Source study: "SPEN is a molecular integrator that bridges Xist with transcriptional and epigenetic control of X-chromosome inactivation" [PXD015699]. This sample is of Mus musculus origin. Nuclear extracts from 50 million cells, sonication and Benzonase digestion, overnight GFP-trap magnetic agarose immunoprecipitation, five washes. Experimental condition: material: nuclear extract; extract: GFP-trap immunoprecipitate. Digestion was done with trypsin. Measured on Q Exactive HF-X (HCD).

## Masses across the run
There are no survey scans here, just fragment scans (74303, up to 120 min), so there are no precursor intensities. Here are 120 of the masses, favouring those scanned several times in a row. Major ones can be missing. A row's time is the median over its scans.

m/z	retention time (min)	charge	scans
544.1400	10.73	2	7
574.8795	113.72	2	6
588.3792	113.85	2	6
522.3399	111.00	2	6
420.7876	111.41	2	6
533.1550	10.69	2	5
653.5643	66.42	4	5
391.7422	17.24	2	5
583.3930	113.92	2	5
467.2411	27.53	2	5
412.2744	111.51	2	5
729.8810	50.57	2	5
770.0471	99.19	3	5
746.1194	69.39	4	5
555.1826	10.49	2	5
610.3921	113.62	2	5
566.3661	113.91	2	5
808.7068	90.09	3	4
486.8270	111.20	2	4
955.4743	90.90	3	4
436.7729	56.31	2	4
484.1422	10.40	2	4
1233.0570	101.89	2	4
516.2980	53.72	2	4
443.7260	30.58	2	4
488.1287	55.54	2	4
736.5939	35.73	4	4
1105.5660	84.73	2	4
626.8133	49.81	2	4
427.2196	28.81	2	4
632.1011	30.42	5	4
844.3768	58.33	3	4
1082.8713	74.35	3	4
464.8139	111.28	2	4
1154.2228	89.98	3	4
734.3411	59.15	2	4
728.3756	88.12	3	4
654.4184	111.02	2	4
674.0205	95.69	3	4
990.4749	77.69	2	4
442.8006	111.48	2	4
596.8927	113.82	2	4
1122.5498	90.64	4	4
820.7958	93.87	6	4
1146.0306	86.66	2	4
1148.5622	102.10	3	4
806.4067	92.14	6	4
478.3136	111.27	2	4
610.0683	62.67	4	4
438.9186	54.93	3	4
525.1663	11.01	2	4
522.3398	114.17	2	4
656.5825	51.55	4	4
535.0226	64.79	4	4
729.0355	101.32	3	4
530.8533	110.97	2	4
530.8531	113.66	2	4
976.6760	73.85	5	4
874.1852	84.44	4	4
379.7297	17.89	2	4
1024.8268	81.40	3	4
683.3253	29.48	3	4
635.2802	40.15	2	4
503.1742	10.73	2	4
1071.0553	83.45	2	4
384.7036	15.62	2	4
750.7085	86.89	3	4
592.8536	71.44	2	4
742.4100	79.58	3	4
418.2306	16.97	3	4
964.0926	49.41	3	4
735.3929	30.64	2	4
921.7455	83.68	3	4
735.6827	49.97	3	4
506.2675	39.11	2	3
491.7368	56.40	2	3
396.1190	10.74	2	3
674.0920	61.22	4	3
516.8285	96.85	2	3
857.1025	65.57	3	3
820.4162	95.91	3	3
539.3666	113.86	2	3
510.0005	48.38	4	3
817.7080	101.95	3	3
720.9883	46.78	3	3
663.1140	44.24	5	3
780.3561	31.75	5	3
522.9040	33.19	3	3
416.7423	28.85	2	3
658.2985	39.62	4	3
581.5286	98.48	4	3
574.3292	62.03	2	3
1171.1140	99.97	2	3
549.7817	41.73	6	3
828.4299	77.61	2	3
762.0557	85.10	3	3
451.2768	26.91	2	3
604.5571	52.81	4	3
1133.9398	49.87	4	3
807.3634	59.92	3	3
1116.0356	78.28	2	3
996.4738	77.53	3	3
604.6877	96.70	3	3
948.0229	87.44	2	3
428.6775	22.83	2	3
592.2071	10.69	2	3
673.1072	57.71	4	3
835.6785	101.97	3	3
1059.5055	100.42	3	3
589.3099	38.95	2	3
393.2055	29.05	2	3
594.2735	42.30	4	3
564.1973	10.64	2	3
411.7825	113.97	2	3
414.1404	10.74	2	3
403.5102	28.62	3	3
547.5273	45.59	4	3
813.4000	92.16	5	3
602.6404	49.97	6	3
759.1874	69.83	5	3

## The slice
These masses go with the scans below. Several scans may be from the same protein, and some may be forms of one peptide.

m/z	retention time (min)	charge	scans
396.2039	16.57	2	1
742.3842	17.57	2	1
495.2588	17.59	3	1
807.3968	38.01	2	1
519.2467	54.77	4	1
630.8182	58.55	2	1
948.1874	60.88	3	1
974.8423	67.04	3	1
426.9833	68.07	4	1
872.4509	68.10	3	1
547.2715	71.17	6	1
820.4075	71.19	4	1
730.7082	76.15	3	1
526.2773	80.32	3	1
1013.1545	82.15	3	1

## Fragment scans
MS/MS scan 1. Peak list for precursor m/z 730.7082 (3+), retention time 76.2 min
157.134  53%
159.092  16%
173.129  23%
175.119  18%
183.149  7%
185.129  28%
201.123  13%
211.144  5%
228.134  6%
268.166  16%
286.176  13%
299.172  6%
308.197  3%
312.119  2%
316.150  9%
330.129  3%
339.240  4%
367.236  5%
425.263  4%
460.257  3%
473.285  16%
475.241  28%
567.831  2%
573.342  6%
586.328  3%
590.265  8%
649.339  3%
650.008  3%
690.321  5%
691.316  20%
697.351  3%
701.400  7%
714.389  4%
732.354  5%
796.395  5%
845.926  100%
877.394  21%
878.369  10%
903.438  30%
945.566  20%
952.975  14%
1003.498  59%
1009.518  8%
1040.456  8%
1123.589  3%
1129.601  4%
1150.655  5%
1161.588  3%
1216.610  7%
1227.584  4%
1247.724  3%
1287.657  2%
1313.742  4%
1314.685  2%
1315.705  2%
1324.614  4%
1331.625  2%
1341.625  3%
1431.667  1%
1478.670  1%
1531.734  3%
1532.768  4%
Fragment matches:
175.119 y1
475.241 y3
590.265 y4
691.316 y5
877.394 y6
1040.456 y7
1324.614 y10
845.926 y13^2
903.438 y14^2
952.975 y15^2
1003.498 y16^2
185.129 b2
286.176 b3
1150.655 b11
268.166 b3-H2O
367.236 b4-H2O
157.134 a2
173.129 int TV-CO
183.149 int PI-CO
201.123 int TV
211.144 int PI
228.134 int NL
316.150 int TVD
159.092 imm(W)
Putative peptide: AITVDPIRGNLYWTDWNR
Confidence in the match: 99%
From: Nidogen-2 (Nid2, O88322)
Further peaks fit a co-eluting peptide: KM(ox)ALIQMGSVEEAVQALIELHNHDLGENHHLR, charge 5, m/z 730.57; its peaks: y3 425.263, b4 460.257, b5 573.342, b6 701.400

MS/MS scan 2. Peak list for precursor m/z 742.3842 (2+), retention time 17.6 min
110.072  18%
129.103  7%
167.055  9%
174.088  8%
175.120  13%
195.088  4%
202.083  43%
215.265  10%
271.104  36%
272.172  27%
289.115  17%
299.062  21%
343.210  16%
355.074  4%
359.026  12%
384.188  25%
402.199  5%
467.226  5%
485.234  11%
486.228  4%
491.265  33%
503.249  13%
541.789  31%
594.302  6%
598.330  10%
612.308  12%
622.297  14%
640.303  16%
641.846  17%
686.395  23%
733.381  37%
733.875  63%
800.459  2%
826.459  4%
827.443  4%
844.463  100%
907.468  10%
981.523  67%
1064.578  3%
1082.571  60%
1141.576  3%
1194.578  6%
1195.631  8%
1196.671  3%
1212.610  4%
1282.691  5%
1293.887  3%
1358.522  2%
Fragment matches:
175.120 y1
272.172 y2
343.210 y3
686.395 y7
844.463 y9
981.523 y10
491.265 y10^2
1082.571 y11
541.789 y11^2
598.330 y12^2
1282.691 y13
641.846 y13^2
202.083 b2
289.115 b3
402.199 b4
503.249 b5
640.303 b6
826.459 y9-H2O
827.443 y9-NH3
271.104 b3-H2O
384.188 b4-H2O
485.234 b5-H2O
622.297 b6-H2O
1194.578 b13-H2O
174.088 a2
612.308 a6
733.381 p-H2O^2
733.875 p-NH3^2
195.088 int HG
110.072 imm(H)
Putative peptide: NSSITHGTGGTKAPR
Confidence in the match: 99%
From: DENN domain-containing protein 2B (Dennd2b, Q924W7)

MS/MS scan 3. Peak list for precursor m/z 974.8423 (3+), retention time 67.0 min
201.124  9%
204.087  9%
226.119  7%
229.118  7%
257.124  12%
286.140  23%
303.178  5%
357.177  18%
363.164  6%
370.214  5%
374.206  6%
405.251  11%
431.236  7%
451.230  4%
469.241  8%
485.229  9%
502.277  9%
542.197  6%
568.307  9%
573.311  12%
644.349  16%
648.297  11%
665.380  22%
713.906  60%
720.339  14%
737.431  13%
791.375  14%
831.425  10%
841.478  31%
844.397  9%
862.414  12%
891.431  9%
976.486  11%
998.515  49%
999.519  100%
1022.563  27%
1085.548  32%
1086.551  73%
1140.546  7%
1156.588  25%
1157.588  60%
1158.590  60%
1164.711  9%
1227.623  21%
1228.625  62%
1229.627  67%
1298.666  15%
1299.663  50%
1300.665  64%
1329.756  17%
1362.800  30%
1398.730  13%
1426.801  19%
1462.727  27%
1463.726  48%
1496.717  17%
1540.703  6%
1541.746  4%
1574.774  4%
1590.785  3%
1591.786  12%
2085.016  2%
Fragment matches:
737.431 y7
1022.563 y10
1329.756 y13
665.380 y13^2
1426.801 y14
713.906 y14^2
1298.666 y26^2
1496.717 b15
999.519 b20^2
1398.730 b15-H3PO4
286.140 int PST
357.177 int STPA
405.251 int PPPL
469.241 int PSNGL
Putative peptide: TKPSNGLPPS(ph)PTPAAPPPLPSTPAPPVTR
Confidence in the match: 35%
Alternatives: TKPS(ph)NGLPPSPTPAAPPPLPSTPAPPVTR (20%); T(ph)KPSNGLPPSPTPAAPPPLPSTPAPPVTR (15%); TKPSNGLPPSPT(ph)PAAPPPLPSTPAPPVTR (10%)
Localization is not certain.
From: DENN domain-containing protein 2B (Dennd2b, Q924W7)

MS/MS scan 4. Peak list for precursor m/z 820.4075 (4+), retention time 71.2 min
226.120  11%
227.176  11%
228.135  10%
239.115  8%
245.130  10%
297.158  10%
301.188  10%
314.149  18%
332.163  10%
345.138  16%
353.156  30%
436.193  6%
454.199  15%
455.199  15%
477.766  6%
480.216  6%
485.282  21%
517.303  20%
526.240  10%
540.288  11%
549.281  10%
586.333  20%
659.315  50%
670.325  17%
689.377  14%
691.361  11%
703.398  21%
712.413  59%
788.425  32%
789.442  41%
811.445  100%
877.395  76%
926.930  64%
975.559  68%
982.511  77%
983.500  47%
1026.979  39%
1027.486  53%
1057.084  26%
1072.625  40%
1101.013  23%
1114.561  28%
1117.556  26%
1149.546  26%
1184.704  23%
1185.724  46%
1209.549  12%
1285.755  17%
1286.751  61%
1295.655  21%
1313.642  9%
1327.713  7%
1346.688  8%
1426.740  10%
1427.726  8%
Fragment matches:
517.303 y3
245.130 y5^3
659.315 y9^2
877.395 y13^2
926.930 y14^2
1026.979 y16^2
982.511 b8
540.288 b9^2
1313.642 b11
1426.740 b12
1295.655 b11-H2O
1114.561 b19-H2O^2
314.149 int PFS-H2O
332.163 int PFS
1027.486 y16^2+i
Putative peptide: VIQNHLNYPFSIVSYADHFYHTDWRR
Confidence in the match: 90%
From: Nidogen-2 (Nid2, O88322)

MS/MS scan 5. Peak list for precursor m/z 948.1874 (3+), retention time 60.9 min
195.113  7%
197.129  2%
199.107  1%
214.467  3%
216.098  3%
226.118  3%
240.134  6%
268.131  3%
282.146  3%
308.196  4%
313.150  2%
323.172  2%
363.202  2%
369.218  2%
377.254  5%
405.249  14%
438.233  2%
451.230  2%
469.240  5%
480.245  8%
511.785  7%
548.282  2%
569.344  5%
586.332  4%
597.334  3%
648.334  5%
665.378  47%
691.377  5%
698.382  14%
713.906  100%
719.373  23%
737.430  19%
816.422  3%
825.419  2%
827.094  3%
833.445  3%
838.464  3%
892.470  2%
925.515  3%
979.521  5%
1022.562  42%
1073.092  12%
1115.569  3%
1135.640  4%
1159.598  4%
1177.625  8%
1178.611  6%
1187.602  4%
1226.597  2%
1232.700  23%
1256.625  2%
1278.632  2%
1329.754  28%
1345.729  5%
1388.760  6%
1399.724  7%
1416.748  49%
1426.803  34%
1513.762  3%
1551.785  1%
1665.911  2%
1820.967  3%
Fragment matches:
569.344 y5
737.430 y7
369.218 y7^2
925.515 y9
1022.562 y10
511.785 y10^2
1135.640 y11
1232.700 y12
1329.754 y13
665.378 y13^2
1426.803 y14
713.906 y14^2
1073.092 y22^2
698.382 b7
979.521 b10
1177.625 b12
1416.748 b15
199.107 b4-NH3^2
438.233 b9-NH3^2
1159.598 b12-H2O
1399.724 b15-NH3
1388.760 a15
195.113 int PP
197.129 int PV
240.134 int PAA
282.146 int PPS
308.196 int LPP
363.202 int APPP
405.249 int PPPL
469.240 int PSNGL
480.245 int PPSPT
Putative peptide: TKPSNGLPPSPTPAAPPPLPSTPAPPVTR
Confidence in the match: 90%
From: DENN domain-containing protein 2B (Dennd2b, Q924W7)

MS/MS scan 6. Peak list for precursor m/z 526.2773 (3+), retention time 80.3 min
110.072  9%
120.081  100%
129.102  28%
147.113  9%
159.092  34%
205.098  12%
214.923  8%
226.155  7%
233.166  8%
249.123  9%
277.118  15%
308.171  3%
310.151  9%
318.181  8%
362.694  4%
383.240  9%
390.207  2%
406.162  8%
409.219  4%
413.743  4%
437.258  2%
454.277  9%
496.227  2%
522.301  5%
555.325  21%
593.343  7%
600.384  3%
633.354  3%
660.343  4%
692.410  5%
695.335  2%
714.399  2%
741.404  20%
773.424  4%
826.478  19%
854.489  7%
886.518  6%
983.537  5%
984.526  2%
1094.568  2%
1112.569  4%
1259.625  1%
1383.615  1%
Fragment matches:
147.113 y1
383.240 y3
454.277 y4
555.325 y5
741.404 y6
854.489 y7
983.537 y8
1112.569 y9
205.098 b2
318.181 b3
129.102 y1-H2O
362.694 y6-NH3^2
1094.568 y9-H2O
249.123 int FE-CO
277.118 int FE
308.171 int AHV
310.151 int TAH
406.162 int FEE
409.219 int TAHV
496.227 int WTAH
110.072 imm(H)
120.081 imm(F)
159.092 imm(W)
Putative peptide: FGLFEELWTAHVK
Confidence in the match: 99%
From: Threonine--tRNA ligase, mitochondrial (Tars2, Q3UQ84)

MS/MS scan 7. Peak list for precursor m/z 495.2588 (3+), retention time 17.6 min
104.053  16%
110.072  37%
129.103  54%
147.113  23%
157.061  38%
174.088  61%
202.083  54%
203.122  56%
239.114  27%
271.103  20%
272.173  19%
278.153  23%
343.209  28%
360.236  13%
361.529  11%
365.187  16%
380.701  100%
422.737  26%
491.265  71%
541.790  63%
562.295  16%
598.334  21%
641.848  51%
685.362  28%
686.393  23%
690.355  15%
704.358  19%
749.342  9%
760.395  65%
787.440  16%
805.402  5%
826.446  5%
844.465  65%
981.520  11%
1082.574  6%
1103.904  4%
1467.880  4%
The same neutral mass as scan 2, in a different charge state and at about the same time. The peaks in common include scan 2's y7, y9, y10, y10^2, y11, y11^2, y12^2 and y13^2.
Fragment matches:
272.173 y2
343.209 y3
686.393 y7
787.440 y8
844.465 y9
422.737 y9^2
981.520 y10
491.265 y10^2
1082.574 y11
541.790 y11^2
598.334 y12^2
641.848 y13^2
685.362 y14^2
202.083 b2
826.446 y9-H2O
271.103 b3-H2O
174.088 a2
239.114 int TH
110.072 imm(H)
Putative peptide: NSSITHGTGGTKAPR
Confidence in the match: 99%
From: DENN domain-containing protein 2B (Dennd2b, Q924W7)

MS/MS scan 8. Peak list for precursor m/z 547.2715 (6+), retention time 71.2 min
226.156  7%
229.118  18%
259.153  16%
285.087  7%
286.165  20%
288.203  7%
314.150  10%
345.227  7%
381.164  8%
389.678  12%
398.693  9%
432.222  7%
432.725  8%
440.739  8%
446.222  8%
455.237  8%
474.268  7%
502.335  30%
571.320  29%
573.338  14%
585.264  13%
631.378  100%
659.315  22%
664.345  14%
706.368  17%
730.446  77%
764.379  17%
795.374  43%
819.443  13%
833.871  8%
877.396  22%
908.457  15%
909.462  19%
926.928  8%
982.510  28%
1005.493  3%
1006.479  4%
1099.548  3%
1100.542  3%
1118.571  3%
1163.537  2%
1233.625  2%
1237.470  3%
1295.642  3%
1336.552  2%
The same neutral mass as scan 4, at another charge and at about the same time. Shared peaks include scan 4's b8, y9^2, y13^2 and y14^2.
Fragment matches:
259.153 y3^2
659.315 y9^2
833.871 y12^2
877.396 y13^2
585.264 y13^3
926.928 y14^2
819.443 b7
982.510 b8
1163.537 y8-NH3
1295.642 b11-H2O
Putative peptide: VIQNHLNYPFSIVSYADHFYHTDWRR
Confidence in the match: 90%
From: Nidogen-2 (Nid2, O88322)
Further peaks fit a co-eluting peptide: TNHTLNNLVETLLR, charge 3, m/z 546.64; its peaks: y2 288.203, y4 502.335, y5 631.378, y6 730.446, b7 795.374, b8 908.457

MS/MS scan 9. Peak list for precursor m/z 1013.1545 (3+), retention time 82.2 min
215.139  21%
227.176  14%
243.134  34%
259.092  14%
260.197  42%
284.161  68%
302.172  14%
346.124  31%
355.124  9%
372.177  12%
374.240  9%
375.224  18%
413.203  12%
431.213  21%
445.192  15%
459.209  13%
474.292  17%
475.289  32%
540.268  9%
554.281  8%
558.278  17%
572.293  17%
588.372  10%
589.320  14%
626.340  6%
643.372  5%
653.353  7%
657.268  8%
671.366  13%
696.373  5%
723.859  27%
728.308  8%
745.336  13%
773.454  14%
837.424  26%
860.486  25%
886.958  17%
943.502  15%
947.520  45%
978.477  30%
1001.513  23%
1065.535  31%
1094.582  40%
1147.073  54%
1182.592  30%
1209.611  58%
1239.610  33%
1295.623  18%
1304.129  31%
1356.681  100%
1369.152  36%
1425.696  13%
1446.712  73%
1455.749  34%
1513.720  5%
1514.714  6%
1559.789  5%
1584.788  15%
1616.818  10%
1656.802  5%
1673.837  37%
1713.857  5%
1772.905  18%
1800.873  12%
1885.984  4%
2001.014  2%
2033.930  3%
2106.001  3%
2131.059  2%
Fragment matches:
260.197 y2
375.224 y3
474.292 y4
589.320 y5
978.477 y8
1446.712 y12
723.859 y12^2
1559.789 y13
1616.818 y14
1673.837 y15
837.424 y15^2
1772.905 y16
886.958 y16^2
1885.984 y17
943.502 y17^2
2001.014 y18
1065.535 y19^2
1147.073 y20^2
1182.592 y21^2
1239.610 y22^2
1304.129 y23^2
302.172 b3
431.213 b4
745.336 b7
572.293 y5-NH3
1656.802 y15-NH3
1295.623 y23-NH3^2
284.161 b3-H2O
413.203 b4-H2O
657.268 b6-NH3
728.308 b7-NH3
215.139 int TL
243.134 int LE
259.092 int EE
372.177 int LEE
Putative peptide: STLEENAYEDIVGGLPKENPYEDVDLK
Confidence in the match: 99%
From: DENN domain-containing protein 2B (Dennd2b, Q924W7)
Further peaks fit a co-eluting peptide: LLSEEVFDFSSGQITQVK, charge 2, m/z 1014.02; its peaks: b2 227.176, y3 374.240, y4 475.289, y5 588.372, b6 671.366, y7 773.454, y8 860.486, y9 947.520, y10 1094.582, y11 1209.611, y12 1356.681, y13 1455.749, y14 1584.788, y16 1800.873

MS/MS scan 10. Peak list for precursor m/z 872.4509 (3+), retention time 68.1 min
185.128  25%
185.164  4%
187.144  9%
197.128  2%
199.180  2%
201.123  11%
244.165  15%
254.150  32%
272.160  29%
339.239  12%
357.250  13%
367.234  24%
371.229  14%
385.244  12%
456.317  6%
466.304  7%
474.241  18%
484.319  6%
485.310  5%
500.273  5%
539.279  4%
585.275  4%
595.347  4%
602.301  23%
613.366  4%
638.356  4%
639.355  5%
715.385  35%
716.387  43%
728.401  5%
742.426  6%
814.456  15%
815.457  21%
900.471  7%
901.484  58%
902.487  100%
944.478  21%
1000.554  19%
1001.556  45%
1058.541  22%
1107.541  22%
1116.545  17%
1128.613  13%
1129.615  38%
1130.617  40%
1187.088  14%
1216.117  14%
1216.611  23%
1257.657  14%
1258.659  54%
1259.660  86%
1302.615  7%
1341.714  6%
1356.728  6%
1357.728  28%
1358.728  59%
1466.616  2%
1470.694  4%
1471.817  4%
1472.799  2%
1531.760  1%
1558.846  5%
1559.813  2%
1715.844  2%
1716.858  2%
Against scan 1, the neutral mass is about 425.23 Da heavier. Recurring here: scan 1's b2. Shifted by that mass, divided by the ion's charge: scan 1's y3 to 900.471 (y7 here), y5 to 1116.545 (y9 here), y6 to 1302.615 (y10 here), y13^2 to 1058.541 (y17^2 here), y16^2 to 1216.117 (y20^2 here).
Fragment matches:
244.165 y2
900.471 y7
1116.545 y9
1302.615 y10
1058.541 y17^2
1216.117 y20^2
185.128 b2
385.244 b4
500.273 b5
1107.541 y18-NH3^2
367.234 b4-H2O
357.250 a4
1216.611 y20^2+i
Putative peptide: AITVDPIRGNLYWTDWNREAPK
Confidence in the match: 90%
From: Nidogen-2 (Nid2, O88322)
Further peaks fit a co-eluting peptide: LASIVEQVSVLQNQGR, charge 2, m/z 870.98; its peaks: b3 272.160, y4 474.241, y5 602.301, y6 715.385, y7 814.456, y8 901.484, y9 1000.554, y10 1128.613, y11 1257.657, y12 1356.728

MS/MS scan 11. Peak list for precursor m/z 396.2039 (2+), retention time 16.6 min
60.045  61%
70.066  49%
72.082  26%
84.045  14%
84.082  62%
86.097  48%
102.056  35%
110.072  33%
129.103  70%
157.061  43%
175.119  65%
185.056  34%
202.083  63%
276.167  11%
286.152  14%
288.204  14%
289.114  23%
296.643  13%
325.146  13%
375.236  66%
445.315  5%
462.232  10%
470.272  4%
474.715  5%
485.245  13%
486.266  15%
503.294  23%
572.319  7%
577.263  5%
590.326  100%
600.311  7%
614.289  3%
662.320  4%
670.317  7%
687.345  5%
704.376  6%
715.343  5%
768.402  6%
Fragment matches:
175.119 y1
288.204 y2
375.236 y3
503.294 y4
590.326 y5
704.376 y6
202.083 b2
289.114 b3
486.266 y4-NH3
572.319 y5-H2O
687.345 y6-NH3
185.056 b2-NH3
60.045 a1
84.045 imm(Q-NH3)
86.097 imm(L/I)
Putative peptide: SNSQSLR
Confidence in the match: 99%
From: DENN domain-containing protein 2B (Dennd2b, Q924W7)

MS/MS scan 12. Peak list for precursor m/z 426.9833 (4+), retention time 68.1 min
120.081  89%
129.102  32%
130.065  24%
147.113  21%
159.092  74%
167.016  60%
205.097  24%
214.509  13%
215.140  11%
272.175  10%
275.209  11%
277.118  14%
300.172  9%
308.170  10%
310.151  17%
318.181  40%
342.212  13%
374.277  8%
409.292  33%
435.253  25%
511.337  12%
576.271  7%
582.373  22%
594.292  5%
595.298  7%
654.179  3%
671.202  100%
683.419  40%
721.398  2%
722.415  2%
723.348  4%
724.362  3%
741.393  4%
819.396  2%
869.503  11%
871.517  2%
Against scan 6, this peptide measures about 128.09 Da heavier. The peaks in common include that scan's b2, b3 and y1. Shifted by that mass: scan 6's y3 to 511.337 (y4 here), y4 to 582.373 (y5 here), y5 to 683.419 (y6 here), y6 to 869.503 (y7 here).
Fragment matches:
147.113 y1
275.209 y2
374.277 y3
511.337 y4
582.373 y5
683.419 y6
342.212 y6^2
869.503 y7
435.253 y7^2
205.097 b2
318.181 b3
594.292 b5
129.102 y1-H2O
300.172 b3-H2O
277.118 int FE
308.170 int AHV
310.151 int TAH
120.081 imm(F)
159.092 imm(W)
Putative peptide: FGLFEELWTAHVKK
Confidence in the match: 99%
From: Threonine--tRNA ligase, mitochondrial (Tars2, Q3UQ84)

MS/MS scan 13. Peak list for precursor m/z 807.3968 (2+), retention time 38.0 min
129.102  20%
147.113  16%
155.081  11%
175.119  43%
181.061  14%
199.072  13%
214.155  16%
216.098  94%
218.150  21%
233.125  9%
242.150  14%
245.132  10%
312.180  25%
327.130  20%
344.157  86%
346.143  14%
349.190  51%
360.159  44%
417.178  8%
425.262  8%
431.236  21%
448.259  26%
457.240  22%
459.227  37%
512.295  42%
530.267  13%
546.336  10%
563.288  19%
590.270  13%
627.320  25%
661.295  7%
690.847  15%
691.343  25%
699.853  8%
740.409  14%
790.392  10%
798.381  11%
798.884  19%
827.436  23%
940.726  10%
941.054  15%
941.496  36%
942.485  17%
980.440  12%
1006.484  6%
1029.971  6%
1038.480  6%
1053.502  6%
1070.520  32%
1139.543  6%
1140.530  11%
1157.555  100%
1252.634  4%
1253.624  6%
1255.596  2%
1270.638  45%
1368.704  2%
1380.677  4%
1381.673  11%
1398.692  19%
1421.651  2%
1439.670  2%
Fragment matches:
175.119 y1
312.180 y2
425.262 y3
512.295 y4
627.320 y5
740.409 y6
827.436 y7
1070.520 y9
1157.555 y10
1270.638 y11
1398.692 y12
699.853 y12^2
216.098 b2
344.157 b3
457.240 b4
1439.670 b13
1053.502 y9-NH3
1139.543 y10-H2O
1140.530 y10-NH3
1252.634 y11-H2O
1253.624 y11-NH3
1380.677 y12-H2O
1381.673 y12-NH3
690.847 y12-H2O^2
691.343 y12-NH3^2
199.072 b2-NH3
327.130 b3-NH3
798.884 p-NH3^2
214.155 int QL-CO
242.150 int QL
Putative peptide: SQQLSENSLDSLHR
Confidence in the match: 99%
From: DENN domain-containing protein 2B (Dennd2b, Q924W7)

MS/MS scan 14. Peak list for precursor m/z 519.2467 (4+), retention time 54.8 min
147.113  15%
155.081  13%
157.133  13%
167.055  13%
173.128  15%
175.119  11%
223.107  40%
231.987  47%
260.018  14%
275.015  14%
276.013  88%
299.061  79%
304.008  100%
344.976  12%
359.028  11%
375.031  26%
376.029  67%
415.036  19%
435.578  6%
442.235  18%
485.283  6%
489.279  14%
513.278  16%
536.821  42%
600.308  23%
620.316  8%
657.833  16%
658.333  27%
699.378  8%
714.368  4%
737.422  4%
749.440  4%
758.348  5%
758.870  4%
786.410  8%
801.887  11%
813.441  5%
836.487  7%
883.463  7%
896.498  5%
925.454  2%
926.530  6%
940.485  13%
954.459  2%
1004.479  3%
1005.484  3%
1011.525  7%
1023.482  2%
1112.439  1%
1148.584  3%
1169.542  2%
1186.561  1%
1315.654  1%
Fragment matches:
175.119 y1
489.279 y4
896.498 y7
1011.525 y8
1148.584 y9
801.887 y13^2
155.081 b2
Putative peptide: GPSTESGFYHDFFLGKER
Confidence in the match: 90%
From: Threonine--tRNA ligase, mitochondrial (Tars2, Q3UQ84)

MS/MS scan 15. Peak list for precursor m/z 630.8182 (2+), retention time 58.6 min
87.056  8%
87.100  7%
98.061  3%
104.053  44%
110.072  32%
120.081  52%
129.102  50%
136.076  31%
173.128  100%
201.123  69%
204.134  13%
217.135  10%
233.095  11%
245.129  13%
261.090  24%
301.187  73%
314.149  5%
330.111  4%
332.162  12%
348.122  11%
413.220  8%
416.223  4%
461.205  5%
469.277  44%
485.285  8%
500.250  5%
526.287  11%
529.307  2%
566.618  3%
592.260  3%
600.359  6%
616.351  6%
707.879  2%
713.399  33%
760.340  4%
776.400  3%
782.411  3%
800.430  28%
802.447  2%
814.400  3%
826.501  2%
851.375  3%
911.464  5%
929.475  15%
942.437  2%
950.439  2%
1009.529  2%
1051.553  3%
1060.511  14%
Fragment matches:
204.134 y2
301.187 y3
469.277 y5
616.351 y6
713.399 y7
800.430 y8
929.475 y9
1060.511 y10
201.123 b2
332.162 b3
461.205 b4
129.102 y1-H2O
911.464 y9-H2O
942.437 b9-H2O
173.128 a2
217.135 int LM-CO
233.095 int ME-CO
245.129 int LM
261.090 int ME
330.111 int MES-H2O
348.122 int MES
413.220 int PFPA
104.053 imm(M)
120.081 imm(F)
Putative peptide: SLMESPFPAPGK
Confidence in the match: 99%
From: DENN domain-containing protein 2B (Dennd2b, Q924W7)

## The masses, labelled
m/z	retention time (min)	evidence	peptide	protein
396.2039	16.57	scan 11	SNSQSLR	Dennd2b
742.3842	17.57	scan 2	NSSITHGTGGTKAPR	Dennd2b
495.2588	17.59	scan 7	NSSITHGTGGTKAPR	Dennd2b
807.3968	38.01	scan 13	SQQLSENSLDSLHR	Dennd2b
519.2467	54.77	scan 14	GPSTESGFYHDFFLGKER	Tars2
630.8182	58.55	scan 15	SLMESPFPAPGK	Dennd2b
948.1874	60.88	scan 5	TKPSNGLPPSPTPAAPPPLPSTPAPPVTR	Dennd2b
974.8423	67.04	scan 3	TKPSNGLPPS(ph)PTPAAPPPLPSTPAPPVTR (site uncertain)	Dennd2b
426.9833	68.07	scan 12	FGLFEELWTAHVKK	Tars2
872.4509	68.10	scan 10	AITVDPIRGNLYWTDWNREAPK	Nid2
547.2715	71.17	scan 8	VIQNHLNYPFSIVSYADHFYHTDWRR	Nid2
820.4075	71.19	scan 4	VIQNHLNYPFSIVSYADHFYHTDWRR	Nid2
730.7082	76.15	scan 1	AITVDPIRGNLYWTDWNR	Nid2
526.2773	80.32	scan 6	FGLFEELWTAHVK	Tars2
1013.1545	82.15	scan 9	STLEENAYEDIVGGLPKENPYEDVDLK	Dennd2b

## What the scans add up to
- Scans 1, 4, 8 and 10: 3 peptides of Nidogen-2 (Nid2, O88322). These scans cover residues 1261-1282 and 1338-1363 of its 1403 residues.
- Scans 2, 3, 5, 7, 9, 11, 13 and 15: 6 peptides of DENN domain-containing protein 2B (Dennd2b, Q924W7). These scans cover residues 8-22, 401-429, 478-504, 512-525, 545-551 and 829-840 of its 1134 residues.
- Scans 6, 12 and 14: 3 peptides of Threonine--tRNA ligase, mitochondrial (Tars2, Q3UQ84). These scans cover residues 41-54 and 159-176 of its 723 residues.